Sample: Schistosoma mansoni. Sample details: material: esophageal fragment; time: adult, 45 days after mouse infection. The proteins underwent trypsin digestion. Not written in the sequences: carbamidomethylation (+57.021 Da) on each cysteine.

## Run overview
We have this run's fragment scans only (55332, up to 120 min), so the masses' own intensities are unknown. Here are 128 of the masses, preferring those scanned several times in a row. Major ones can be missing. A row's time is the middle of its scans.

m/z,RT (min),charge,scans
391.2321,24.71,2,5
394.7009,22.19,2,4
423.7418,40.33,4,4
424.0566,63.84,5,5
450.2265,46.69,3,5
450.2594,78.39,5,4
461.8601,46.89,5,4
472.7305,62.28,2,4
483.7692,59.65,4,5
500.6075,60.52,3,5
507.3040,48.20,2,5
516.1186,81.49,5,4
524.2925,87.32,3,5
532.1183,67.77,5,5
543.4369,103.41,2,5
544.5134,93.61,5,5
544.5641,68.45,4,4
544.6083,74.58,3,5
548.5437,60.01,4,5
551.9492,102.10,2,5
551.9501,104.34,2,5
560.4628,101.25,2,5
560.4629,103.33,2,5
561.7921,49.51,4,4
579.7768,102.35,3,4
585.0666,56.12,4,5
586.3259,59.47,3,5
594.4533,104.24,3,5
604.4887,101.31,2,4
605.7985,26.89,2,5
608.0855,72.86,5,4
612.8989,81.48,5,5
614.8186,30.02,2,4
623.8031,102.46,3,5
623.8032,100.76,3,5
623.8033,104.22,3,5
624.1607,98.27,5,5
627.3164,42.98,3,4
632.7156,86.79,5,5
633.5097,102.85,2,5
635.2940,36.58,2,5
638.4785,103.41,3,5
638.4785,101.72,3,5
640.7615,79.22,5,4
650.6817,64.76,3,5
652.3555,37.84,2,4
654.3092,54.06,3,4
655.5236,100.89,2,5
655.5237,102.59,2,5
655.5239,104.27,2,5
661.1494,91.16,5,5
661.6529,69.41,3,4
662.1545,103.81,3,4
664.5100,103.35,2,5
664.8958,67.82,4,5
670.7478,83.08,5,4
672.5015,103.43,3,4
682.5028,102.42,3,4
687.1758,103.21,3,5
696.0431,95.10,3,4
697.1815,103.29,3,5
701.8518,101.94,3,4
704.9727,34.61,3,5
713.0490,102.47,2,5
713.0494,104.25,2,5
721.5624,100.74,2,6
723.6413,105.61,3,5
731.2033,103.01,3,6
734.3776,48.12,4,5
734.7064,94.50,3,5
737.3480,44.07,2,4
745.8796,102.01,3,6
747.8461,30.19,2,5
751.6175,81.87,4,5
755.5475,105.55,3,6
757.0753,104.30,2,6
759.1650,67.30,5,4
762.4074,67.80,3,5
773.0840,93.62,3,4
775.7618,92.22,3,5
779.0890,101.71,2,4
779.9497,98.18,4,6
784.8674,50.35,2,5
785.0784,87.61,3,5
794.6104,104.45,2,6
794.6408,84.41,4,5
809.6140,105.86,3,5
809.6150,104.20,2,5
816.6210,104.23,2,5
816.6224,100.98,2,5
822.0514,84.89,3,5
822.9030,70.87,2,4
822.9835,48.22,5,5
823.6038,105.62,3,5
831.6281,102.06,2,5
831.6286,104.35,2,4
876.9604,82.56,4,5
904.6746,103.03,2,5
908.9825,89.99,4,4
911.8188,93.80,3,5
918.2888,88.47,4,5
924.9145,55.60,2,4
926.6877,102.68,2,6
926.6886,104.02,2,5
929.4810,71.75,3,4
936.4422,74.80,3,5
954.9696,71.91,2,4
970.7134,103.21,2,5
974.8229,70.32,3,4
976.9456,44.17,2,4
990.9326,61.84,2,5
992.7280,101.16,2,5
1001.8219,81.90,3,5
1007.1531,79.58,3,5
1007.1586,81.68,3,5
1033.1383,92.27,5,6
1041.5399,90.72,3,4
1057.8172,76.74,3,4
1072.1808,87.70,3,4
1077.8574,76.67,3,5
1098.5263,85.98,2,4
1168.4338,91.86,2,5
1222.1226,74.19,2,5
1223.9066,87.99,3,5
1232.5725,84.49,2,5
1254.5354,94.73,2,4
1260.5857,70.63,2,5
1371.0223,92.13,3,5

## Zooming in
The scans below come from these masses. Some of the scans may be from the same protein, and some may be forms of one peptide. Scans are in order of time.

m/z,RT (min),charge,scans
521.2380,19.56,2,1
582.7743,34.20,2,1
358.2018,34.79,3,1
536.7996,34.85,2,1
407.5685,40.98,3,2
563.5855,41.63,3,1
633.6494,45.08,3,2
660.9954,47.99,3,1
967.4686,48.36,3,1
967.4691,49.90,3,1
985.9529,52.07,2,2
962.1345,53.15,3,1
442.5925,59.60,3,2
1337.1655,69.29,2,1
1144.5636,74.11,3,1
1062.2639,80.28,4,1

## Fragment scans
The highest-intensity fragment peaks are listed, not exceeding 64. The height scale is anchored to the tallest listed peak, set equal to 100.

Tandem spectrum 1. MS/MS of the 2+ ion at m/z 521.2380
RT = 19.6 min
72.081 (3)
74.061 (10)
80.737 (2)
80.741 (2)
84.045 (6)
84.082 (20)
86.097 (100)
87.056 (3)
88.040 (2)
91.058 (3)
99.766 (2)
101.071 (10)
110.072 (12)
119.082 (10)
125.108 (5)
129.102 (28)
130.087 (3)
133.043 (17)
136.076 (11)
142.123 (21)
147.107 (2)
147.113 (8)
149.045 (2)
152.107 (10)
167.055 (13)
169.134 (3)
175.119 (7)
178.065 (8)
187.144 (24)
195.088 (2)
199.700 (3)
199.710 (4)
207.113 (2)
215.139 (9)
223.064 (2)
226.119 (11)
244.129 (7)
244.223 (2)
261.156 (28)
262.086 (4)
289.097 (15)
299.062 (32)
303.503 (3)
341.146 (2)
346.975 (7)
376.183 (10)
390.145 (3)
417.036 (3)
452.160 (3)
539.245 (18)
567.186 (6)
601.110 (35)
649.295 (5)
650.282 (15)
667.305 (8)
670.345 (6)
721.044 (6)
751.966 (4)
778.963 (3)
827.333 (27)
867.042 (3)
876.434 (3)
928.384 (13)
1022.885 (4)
Proposed peptide: LTCQYDNK (firm)
Labelled peaks:
imm. T	74.061
imm. Q-NH3	84.045
imm. K-NH3	84.082
imm. L/I	86.097
imm. N	87.056
imm. D	88.040
imm. Q	101.071
y_1-H2O	129.102
y_1-NH3	130.087
imm. C(cam)	133.043
imm. Y	136.076
y_1	147.113
a_2	187.144
b_2	215.139
y_2-NH3	244.129
y_2	261.156
int TC	262.086
int CQ	289.097
y_3	376.183
int TCQ	390.145
int CQY	452.160
y_4	539.245
int CQYD	567.186
y_5-H2O	649.295
y_5-NH3	650.282
y_5	667.305
y_6	827.333
y_7	928.384

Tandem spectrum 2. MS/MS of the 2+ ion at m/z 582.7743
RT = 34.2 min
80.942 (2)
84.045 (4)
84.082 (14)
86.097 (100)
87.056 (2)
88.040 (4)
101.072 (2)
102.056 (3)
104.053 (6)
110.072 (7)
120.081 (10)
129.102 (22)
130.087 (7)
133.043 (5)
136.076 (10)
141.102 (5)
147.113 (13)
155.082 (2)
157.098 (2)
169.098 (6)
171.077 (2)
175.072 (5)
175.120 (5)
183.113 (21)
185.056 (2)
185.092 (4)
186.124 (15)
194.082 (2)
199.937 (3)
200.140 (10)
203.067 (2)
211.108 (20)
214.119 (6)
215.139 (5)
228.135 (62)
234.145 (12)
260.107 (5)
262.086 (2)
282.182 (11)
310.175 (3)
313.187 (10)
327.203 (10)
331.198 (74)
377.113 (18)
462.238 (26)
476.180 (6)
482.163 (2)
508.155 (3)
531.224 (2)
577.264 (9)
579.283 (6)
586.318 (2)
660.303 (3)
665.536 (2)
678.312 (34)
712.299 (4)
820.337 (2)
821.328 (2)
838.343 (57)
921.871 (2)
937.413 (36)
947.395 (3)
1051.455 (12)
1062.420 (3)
Proposed peptide: LNVCTDMPSK (firm)
Labelled peaks:
imm. K-NH3	84.082
imm. L/I	86.097
imm. N	87.056
imm. D	88.040
imm. M	104.053
y_1-H2O	129.102
y_1-NH3	130.087
imm. C(cam)	133.043
y_1	147.113
int PS-CO	157.098
int PS	185.092
int NV-CO	186.124
a_2	200.140
b_2-NH3	211.108
int NV	214.119
b_2	228.135
y_2	234.145
int VC	260.107
int CT	262.086
b_3-NH3	310.175
y_3-H2O	313.187
b_3	327.203
y_3	331.198
int CTD	377.113
y_4	462.238
int VCTD	476.180
int CTDM	508.155
y_5	577.264
y_6-H2O	660.303
y_6	678.312
y_7-H2O	820.337
y_7	838.343
y_8	937.413
y_9	1051.455

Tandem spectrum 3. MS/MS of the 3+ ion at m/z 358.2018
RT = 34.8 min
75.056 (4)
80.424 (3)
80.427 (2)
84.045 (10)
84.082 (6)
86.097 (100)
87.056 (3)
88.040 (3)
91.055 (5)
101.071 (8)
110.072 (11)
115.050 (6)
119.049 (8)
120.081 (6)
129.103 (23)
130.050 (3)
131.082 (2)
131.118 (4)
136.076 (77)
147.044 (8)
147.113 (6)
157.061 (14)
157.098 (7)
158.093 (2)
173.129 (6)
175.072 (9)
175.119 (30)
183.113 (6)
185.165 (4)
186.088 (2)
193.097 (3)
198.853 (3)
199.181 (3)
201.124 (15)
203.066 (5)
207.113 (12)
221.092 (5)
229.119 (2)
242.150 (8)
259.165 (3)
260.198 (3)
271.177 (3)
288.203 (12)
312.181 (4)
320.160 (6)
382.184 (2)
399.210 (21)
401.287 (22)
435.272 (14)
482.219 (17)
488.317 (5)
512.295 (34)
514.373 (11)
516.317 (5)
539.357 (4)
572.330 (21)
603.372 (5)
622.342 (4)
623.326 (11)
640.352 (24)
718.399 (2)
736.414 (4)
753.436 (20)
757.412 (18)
Proposed peptide: YGVLQLSHR (firm)
Labelled peaks:
imm. Q-NH3	84.045
imm. L/I	86.097
imm. Q	101.071
imm. H	110.072
int GV-CO	129.103
imm. Y	136.076
int GV	157.098
y_1-NH3	158.093
int LS-CO	173.129
y_1	175.119
int LS-H2O	183.113
a_2	193.097
int LS	201.124
b_2	221.092
int LQ	242.150
y_2	312.181
b_3	320.160
y_3-NH3	382.184
y_3	399.210
y_4	512.295
y_5-H2O	622.342
y_5-NH3	623.326
y_5	640.352
y_6-NH3	736.414
y_6	753.436

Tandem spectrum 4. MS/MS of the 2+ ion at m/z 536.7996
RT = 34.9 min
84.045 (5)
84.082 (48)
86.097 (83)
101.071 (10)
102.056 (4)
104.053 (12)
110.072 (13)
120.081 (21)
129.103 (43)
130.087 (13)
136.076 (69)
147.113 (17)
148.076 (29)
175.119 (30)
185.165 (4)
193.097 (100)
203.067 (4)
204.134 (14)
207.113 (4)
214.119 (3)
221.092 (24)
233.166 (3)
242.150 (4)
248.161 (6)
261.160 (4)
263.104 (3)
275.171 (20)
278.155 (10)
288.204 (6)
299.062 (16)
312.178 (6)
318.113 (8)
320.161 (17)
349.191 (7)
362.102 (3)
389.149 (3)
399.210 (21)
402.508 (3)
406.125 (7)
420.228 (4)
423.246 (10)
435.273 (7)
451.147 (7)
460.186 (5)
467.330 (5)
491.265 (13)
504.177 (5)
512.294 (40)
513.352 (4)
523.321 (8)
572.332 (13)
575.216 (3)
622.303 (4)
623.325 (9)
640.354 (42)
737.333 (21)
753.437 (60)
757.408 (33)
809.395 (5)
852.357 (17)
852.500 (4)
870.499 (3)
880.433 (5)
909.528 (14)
The same neutral mass as scan 3, in a different charge state and at about the same time. Shared peaks include scan 3's b_2, b_3, y_1, y_2, y_3, y_4, y_5 and y_6.
Proposed peptide: YGVLQLSHR (firm)
Labelled peaks:
imm. Q-NH3	84.045
imm. L/I	86.097
imm. Q	101.071
imm. H	110.072
imm. Y	136.076
y_1	175.119
a_2	193.097
b_2	221.092
int LQ	242.150
y_2	312.178
b_3	320.161
y_3	399.210
y_4	512.294
y_5-NH3	623.325
y_5	640.354
y_6	753.437
y_7	852.500
y_8	909.528

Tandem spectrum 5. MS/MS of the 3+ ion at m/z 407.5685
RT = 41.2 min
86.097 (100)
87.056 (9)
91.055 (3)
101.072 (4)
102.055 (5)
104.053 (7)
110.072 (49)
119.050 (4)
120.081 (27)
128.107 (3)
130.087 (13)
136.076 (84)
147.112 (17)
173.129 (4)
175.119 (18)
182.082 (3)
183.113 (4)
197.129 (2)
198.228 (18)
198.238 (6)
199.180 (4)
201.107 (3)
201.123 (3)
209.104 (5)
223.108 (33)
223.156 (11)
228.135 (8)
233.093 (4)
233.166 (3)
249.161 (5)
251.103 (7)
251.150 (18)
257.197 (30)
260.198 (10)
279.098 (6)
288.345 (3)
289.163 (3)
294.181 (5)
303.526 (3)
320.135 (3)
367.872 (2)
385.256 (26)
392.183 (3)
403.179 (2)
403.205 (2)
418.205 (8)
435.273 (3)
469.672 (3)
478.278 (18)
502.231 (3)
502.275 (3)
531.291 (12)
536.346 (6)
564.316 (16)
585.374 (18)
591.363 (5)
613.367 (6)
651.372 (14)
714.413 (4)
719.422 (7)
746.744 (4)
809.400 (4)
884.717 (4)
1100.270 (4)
Proposed peptide: HLLNIQHAFK (firm)
Labelled peaks:
imm. L/I	86.097
imm. N	87.056
imm. Q	101.072
imm. H	110.072
imm. F	120.081
y_1-NH3	130.087
y_1	147.112
y_3^2	183.113
a_2	223.156
b_2	251.150
y_2	294.181
b_4	478.278
y_4	502.275
b_5	591.363
b_6	719.422

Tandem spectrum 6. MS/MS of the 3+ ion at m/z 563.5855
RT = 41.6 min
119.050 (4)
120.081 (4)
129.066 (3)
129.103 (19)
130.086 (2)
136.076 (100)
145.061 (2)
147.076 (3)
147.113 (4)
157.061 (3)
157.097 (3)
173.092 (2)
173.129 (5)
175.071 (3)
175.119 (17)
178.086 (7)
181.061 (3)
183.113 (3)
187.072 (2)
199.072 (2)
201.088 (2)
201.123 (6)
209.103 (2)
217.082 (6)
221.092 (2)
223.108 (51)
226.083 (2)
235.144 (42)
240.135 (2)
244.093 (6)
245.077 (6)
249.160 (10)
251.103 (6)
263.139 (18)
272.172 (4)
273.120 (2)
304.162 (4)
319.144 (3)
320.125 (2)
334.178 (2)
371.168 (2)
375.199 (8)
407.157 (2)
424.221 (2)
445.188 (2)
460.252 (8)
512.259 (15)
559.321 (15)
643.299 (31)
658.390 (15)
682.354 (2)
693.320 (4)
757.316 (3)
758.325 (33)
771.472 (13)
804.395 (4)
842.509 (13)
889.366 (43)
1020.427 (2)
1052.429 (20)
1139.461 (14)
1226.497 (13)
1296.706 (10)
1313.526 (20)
Proposed peptide: VYISSSYMDMHAER (firm)
Labelled peaks:
imm. Y	136.076
int SS-CO	147.076
int SS-H2O	157.061
int AE-CO	173.092
int IS-CO	173.129
int SS	175.071
y_1	175.119
int IS-H2O	183.113
int AE	201.088
int IS	201.123
int HA	209.103
a_2	235.144
b_2	263.139
y_2	304.162
y_3	375.199
y_7^2	445.188
y_4	512.259
y_5	643.299
y_6	758.325
y_7	889.366
y_8	1052.429
y_9	1139.461
y_10	1226.497
y_11	1313.526
Likely interfering peptide: SYDEGSGEKPYGHALVVGIDR (4+), giving b_2 251.103, y_4 460.252, y_5 559.321, y_6 658.390, y_7 771.472, y_8 842.509, y_12 1296.706

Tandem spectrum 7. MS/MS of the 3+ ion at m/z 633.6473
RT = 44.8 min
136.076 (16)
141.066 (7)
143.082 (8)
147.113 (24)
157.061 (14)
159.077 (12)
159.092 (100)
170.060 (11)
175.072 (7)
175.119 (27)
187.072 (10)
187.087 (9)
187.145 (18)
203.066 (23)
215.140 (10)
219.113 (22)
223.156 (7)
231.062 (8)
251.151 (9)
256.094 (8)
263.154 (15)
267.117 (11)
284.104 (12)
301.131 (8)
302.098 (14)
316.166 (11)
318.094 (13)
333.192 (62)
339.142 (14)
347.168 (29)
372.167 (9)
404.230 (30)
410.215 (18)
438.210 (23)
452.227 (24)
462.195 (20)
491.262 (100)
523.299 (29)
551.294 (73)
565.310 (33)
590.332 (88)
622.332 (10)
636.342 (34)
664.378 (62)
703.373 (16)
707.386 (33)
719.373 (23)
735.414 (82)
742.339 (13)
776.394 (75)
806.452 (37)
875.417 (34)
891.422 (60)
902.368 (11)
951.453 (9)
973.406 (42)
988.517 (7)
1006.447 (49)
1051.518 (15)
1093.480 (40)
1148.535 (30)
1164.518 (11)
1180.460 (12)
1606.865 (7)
Proposed peptide: VSNHLLAASDDGEVSAWK (firm)
Labelled peaks:
int AS-H2O	141.066
int AA	143.082
y_1	147.113
int AS	159.077
imm. W	159.092
int SD-CO	175.072
int GE	187.072
int SD	203.066
int HL-CO	223.156
int DD	231.062
int HL	251.151
int DGE	302.098
y_2-NH3	316.166
int SDD	318.094
y_2	333.192
int SNH	339.142
y_3	404.230
a_4	410.215
b_4	438.210
int SNHL	452.227
y_4	491.262
a_5	523.299
b_5	551.294
y_5	590.332
b_6	664.378
y_6	719.373
b_7	735.414
y_7	776.394
b_8	806.452
y_8	891.422
y_9	1006.447
y_10	1093.480
y_11	1164.518
Likely interfering peptide: WNAWGHCIGDIKDGDR (3+), giving y_1 175.119, b_2 301.131, y_3 347.168, b_3 372.167, y_4 462.195, y_6 703.373, y_8 875.417, y_10 1148.535

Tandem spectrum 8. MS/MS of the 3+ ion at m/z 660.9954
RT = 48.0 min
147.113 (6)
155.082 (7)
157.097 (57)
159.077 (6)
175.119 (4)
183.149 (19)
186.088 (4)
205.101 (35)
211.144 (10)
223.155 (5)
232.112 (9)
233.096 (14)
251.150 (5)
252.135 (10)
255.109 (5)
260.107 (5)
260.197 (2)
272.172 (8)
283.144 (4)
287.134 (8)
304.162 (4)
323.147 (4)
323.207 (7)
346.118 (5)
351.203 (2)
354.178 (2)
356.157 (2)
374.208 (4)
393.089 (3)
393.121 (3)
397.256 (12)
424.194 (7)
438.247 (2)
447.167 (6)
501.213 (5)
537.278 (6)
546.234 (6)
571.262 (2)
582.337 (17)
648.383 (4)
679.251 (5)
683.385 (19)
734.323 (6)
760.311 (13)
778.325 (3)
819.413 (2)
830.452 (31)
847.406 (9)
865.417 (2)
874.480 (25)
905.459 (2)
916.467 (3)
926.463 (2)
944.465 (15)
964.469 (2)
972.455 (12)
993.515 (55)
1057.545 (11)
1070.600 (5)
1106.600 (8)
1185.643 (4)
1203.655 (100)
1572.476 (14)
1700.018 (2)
Proposed peptide: TMTGQCVPIYFTGQHIK (firm)
Labelled peaks:
y_1	147.113
int TG	159.077
int PI-CO	183.149
int GQ	186.088
a_2	205.101
int PI	211.144
int HI-CO	223.155
int CV-CO	232.112
b_2	233.096
int HI	251.150
int CV	260.107
y_2	260.197
int TGQ	287.134
int GQH	323.147
int GQC	346.118
int PIY	374.208
y_3	397.256
int TGQH	424.194
int TGQC	447.167
b_5-H2O	501.213
y_5	582.337
b_6	679.251
y_6	683.385
b_7-H2O	760.311
b_7	778.325
y_7	830.452
y_8	993.515
y_9	1106.600
y_10-H2O	1185.643
y_10	1203.655

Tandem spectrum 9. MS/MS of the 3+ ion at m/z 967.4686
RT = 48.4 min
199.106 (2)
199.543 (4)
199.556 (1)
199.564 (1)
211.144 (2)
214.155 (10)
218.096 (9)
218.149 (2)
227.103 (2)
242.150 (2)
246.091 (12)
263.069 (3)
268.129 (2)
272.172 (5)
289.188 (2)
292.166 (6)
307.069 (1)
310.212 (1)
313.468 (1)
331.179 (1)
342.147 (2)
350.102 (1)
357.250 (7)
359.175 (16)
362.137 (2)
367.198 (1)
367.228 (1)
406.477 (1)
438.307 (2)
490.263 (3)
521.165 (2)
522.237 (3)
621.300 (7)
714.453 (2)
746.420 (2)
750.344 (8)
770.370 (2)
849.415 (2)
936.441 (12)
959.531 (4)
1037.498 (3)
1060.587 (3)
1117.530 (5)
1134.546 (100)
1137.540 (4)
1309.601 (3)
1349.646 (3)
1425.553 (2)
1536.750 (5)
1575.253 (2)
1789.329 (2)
Proposed peptide: NMIYKPIVTSNGSM[Oxidation]DVPTSVEMNSAAK (firm)
Labelled peaks:
int PT	199.106
int PI	211.144
a_2	218.096
y_2	218.149
b_2	246.091
int M[Oxidation]D	263.069
y_3	289.188
int YK	292.166
int PIV	310.212
a_3	331.179
b_3-NH3	342.147
int SM[Oxidation]D	350.102
b_3	359.175
int M[Oxidation]DV	362.137
int KPIV	438.307
y_5	490.263
b_4	522.237
y_6	621.300
y_7	750.344
y_8	849.415
y_9	936.441
b_8	959.531
y_10	1037.498
b_9	1060.587
y_11-NH3	1117.530
y_11	1134.546

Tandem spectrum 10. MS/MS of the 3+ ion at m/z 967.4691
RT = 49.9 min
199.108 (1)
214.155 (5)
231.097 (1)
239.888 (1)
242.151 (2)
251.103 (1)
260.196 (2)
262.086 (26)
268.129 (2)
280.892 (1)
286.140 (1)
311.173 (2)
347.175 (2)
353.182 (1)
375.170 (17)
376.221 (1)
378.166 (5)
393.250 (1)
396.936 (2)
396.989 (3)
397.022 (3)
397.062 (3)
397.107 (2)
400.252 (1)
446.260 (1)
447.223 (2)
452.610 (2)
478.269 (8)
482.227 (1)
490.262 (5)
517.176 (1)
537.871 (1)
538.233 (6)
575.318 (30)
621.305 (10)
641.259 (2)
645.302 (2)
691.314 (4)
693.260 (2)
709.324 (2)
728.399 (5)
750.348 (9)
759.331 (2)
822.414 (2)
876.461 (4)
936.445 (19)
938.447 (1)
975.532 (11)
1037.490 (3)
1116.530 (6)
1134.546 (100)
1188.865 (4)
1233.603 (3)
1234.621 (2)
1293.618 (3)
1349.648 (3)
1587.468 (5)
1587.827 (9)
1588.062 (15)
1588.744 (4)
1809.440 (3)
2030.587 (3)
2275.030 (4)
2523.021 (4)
Same precursor as scan 9, but 2 min later. A modification may sit on another residue here, which would move the fragments between the two sites. Shared peaks include that scan's y_5, y_6, y_7, y_9, y_10 and y_11.
Proposed peptide: NM[Oxidation]IYKPIVTSNGSMDVPTSVEMNSAAK (firm)
Labelled peaks:
int PT	199.108
b_2	262.086
int PTS-H2O	268.129
int PTS	286.140
b_3-CH4SO	311.173
a_3	347.175
b_3	375.170
y_4	376.221
y_5	490.262
b_4	538.233
y_6	621.305
y_7	750.348
b_7	876.461
y_9	936.445
b_8	975.532
y_10	1037.490
y_11-H2O	1116.530
y_11	1134.546
y_12	1233.603

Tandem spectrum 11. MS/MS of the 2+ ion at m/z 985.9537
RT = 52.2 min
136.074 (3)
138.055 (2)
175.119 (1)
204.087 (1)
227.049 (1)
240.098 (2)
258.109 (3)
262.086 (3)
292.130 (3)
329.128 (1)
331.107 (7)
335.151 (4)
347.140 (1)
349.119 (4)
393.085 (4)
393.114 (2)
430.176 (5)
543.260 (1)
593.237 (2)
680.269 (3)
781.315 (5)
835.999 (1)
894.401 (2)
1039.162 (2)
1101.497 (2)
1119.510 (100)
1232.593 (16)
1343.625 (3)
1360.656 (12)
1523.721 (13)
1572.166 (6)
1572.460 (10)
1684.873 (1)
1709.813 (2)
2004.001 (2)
Proposed peptide: TCSVYQIPQLTSEECR (firm)
Labelled peaks:
imm. Y	136.074
y_1	175.119
b_2	262.086
int YQ	292.130
int CSV-H2O	329.128
b_3-H2O	331.107
y_2	335.151
int CSV	347.140
b_3	349.119
b_4-H2O	430.176
y_4	593.237
y_5	680.269
y_6	781.315
y_7	894.401
y_9-H2O	1101.497
y_9	1119.510
y_10	1232.593
y_11-NH3	1343.625
y_11	1360.656
y_12	1523.721
y_14	1709.813

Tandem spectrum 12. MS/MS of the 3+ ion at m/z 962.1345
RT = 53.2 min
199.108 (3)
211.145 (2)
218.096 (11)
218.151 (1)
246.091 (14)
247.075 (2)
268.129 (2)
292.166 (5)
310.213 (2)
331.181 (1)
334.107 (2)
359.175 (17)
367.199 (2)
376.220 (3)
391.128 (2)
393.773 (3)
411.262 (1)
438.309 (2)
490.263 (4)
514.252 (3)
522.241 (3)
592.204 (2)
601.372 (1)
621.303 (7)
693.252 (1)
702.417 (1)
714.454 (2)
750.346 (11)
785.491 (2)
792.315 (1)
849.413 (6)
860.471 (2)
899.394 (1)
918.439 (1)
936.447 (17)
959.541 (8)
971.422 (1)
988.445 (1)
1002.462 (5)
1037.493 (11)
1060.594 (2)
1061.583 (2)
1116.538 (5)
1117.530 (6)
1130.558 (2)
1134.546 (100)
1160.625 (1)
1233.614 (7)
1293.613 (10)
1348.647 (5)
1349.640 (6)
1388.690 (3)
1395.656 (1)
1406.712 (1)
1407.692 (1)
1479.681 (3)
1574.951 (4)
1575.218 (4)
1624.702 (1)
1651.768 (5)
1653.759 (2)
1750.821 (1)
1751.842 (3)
Relative to scan 9, this peptide measures about 16.00 Da lighter. The peaks in common include that scan's y_2, y_5, y_6, y_7, y_8, y_9, y_10 and y_11.
Proposed peptide: NMIYKPIVTSNGSMDVPTSVEMNSAAK (firm)
Labelled peaks:
int PT	199.108
int PI	211.145
a_2	218.096
y_2	218.151
b_2	246.091
int MD	247.075
int YK	292.166
int PIV	310.213
a_3	331.181
int SMD	334.107
b_3	359.175
y_4	376.220
int GSMD	391.128
int PIVT	411.262
int KPIV	438.309
y_5	490.263
int PTSVE	514.252
b_4	522.241
y_6	621.303
y_7	750.346
y_8	849.413
b_7	860.471
y_9-H2O	918.439
y_9	936.447
b_8	959.541
y_10	1037.493
b_9	1060.594
y_11-H2O	1116.538
y_11-NH3	1117.530
y_11	1134.546
y_12	1233.614
y_13	1348.647
y_13+i	1349.640
b_13-NH3	1388.690
y_14	1479.681

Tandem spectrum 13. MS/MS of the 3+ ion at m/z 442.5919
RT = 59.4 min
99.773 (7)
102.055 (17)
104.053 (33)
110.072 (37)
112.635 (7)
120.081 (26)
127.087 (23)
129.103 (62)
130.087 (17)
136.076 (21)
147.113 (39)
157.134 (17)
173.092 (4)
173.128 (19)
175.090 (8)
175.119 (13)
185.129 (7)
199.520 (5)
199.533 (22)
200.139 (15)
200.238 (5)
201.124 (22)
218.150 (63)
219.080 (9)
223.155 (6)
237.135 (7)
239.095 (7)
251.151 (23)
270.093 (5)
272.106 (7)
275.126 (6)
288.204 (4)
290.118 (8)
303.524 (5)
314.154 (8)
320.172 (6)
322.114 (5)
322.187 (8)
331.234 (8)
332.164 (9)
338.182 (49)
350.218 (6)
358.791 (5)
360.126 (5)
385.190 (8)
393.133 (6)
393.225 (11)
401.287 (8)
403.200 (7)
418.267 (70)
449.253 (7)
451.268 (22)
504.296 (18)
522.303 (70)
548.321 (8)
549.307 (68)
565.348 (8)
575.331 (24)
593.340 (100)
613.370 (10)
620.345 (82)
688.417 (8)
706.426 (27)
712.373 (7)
Proposed peptide: TVHLAALAMSLAK (firm)
Labelled peaks:
imm. M	104.053
imm. H	110.072
y_1-H2O	129.103
y_1-NH3	130.087
y_1	147.113
int LA-CO	157.134
a_2	173.128
int LA	185.129
y_2-H2O	200.139
b_2	201.124
y_2	218.150
int MS	219.080
int HL-CO	223.155
int VH	237.135
int HL	251.151
int AMS-H2O	272.106
int AMS	290.118
int MSL-H2O	314.154
b_3-H2O	320.172
int HLA	322.187
y_3	331.234
int MSL	332.164
b_3	338.182
int VHL	350.218
int HLAA	393.225
int LAMS	403.200
y_4	418.267
b_4	451.268
b_5-H2O	504.296
b_5	522.303
y_5	549.307
a_6	565.348
b_6-H2O	575.331
b_6	593.340
y_6	620.345
b_7-H2O	688.417
b_7	706.426

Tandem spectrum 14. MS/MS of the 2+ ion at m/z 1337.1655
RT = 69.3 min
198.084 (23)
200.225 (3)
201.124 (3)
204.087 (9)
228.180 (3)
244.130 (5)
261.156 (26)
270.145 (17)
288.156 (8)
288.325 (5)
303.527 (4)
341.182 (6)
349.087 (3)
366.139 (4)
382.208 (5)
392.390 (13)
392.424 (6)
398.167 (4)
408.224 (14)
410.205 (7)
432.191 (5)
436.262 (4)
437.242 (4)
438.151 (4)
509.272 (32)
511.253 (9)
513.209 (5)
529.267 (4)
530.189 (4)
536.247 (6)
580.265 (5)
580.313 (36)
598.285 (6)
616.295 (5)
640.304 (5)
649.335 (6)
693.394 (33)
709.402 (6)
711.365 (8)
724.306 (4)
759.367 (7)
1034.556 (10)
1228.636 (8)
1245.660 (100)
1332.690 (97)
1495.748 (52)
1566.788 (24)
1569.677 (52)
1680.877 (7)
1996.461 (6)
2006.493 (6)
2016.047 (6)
Proposed peptide: SLSASTSLCSLAYSPNGGNILATFNK (good)
Labelled peaks:
b_2	201.124
y_2-NH3	244.130
y_2	261.156
b_3-H2O	270.145
b_3	288.156
b_4-H2O	341.182
y_3	408.224
int CSLA	432.191
y_4	509.272
b_6-H2O	529.267
y_5	580.313
b_7-H2O	616.295
y_6	693.394
y_10	1034.556
y_12-NH3	1228.636
y_12	1245.660
y_13	1332.690
y_14	1495.748
y_15	1566.788

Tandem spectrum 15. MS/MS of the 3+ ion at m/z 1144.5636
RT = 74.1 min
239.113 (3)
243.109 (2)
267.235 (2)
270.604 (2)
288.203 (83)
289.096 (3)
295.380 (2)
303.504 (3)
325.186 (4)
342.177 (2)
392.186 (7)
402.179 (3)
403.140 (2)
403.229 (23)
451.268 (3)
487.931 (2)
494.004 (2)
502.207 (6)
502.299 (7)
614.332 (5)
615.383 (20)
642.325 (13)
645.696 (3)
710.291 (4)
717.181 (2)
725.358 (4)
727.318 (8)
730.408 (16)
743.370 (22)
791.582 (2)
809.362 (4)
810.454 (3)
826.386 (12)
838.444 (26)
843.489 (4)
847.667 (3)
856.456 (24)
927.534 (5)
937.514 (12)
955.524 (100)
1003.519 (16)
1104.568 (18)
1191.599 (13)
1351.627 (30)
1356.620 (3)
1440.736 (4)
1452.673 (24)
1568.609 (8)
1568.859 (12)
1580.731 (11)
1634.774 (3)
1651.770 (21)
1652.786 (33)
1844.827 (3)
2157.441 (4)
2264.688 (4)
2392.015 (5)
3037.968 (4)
Proposed peptide: DLIYHTLVPNLCQNVAQTCSTCIDLVDLR (firm)
Labelled peaks:
int HT	239.113
int QN	243.109
y_2	288.203
int CQ	289.096
int PNL	325.186
int QNV	342.177
int YHT	402.179
int CQN	403.140
y_3	403.229
int HTLV	451.268
int CQNV	502.207
y_4	502.299
a_5	614.332
y_5	615.383
b_5	642.325
b_6-H2O	725.358
int PNLCQN	727.318
y_6	730.408
b_6	743.370
y_14^2	826.386
b_7-H2O	838.444
y_7	843.489
b_7	856.456
b_8-H2O	937.514
b_8	955.524
y_8	1003.519
y_9	1104.568
y_10	1191.599
y_11	1351.627
y_12	1452.673
y_13	1580.731
y_14	1651.770
y_14+i	1652.786

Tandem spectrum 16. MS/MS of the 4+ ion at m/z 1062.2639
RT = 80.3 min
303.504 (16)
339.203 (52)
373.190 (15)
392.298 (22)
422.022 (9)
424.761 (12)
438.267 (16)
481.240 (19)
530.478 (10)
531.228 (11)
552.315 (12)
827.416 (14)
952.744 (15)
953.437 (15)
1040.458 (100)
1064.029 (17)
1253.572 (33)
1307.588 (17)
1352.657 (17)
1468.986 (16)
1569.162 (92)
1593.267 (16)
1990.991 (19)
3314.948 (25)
Proposed peptide: CLVEQIDKIDETYQLNSMFDLPLQVNVSSEQQGYNK (tentative)
Labelled peaks:
int PLQ	339.203
b_3	373.190
y_4	481.240
int PLQVN	552.315
y_8	953.437
y_9	1040.458
y_11	1253.572
y_12	1352.657

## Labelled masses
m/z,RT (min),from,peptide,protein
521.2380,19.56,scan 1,LTCQYDNK,TROVE domain-containing protein (A0A5K4F375)
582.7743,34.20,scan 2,LNVCTDMPSK,TROVE domain-containing protein (A0A5K4F375)
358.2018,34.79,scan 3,YGVLQLSHR,TROVE domain-containing protein (A0A5K4F375)
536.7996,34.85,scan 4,YGVLQLSHR,TROVE domain-containing protein (A0A5K4F375)
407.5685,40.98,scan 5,HLLNIQHAFK,TROVE domain-containing protein (A0A5K4F375)
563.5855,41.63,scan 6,VYISSSYMDMHAER,TROVE domain-containing protein (A0A5K4F375)
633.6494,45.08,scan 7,VSNHLLAASDDGEVSAWK,TROVE domain-containing protein (A0A5K4F375)
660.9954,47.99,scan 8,TMTGQCVPIYFTGQHIK,TROVE domain-containing protein (A0A5K4F375)
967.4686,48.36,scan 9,NMIYKPIVTSNGSM[Oxidation]DVPTSVEMNSAAK,TROVE domain-containing protein (A0A5K4F375)
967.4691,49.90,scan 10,NM[Oxidation]IYKPIVTSNGSMDVPTSVEMNSAAK,TROVE domain-containing protein (A0A5K4F375)
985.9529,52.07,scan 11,TCSVYQIPQLTSEECR,TROVE domain-containing protein (A0A5K4F375)
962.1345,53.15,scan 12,NMIYKPIVTSNGSMDVPTSVEMNSAAK,TROVE domain-containing protein (A0A5K4F375)
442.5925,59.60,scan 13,TVHLAALAMSLAK,TROVE domain-containing protein (A0A5K4F375)
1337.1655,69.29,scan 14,SLSASTSLCSLAYSPNGGNILATFNK,TROVE domain-containing protein (A0A5K4F375)
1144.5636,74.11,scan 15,DLIYHTLVPNLCQNVAQTCSTCIDLVDLR,TROVE domain-containing protein (A0A5K4F375)
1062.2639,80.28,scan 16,CLVEQIDKIDETYQLNSMFDLPLQVNVSSEQQGYNK (uncertain),"TROVE domain-containing protein (A0A5K4F375), if the peptide is right"

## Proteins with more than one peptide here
- Scans 1, 2, 3, 4, 5, 6, 7, 8, 9, 10, 11, 12, 13, 14 and 15: 12 peptides of TROVE domain-containing protein (A0A5K4F375). These scans cover residues 970-1012, 1233-1259, 1299-1311, 1478-1501, 1928-1954, 2162-2187, 2562-2579 and 2583-2601 of its 3239 residues. Scan 16 may belong here too.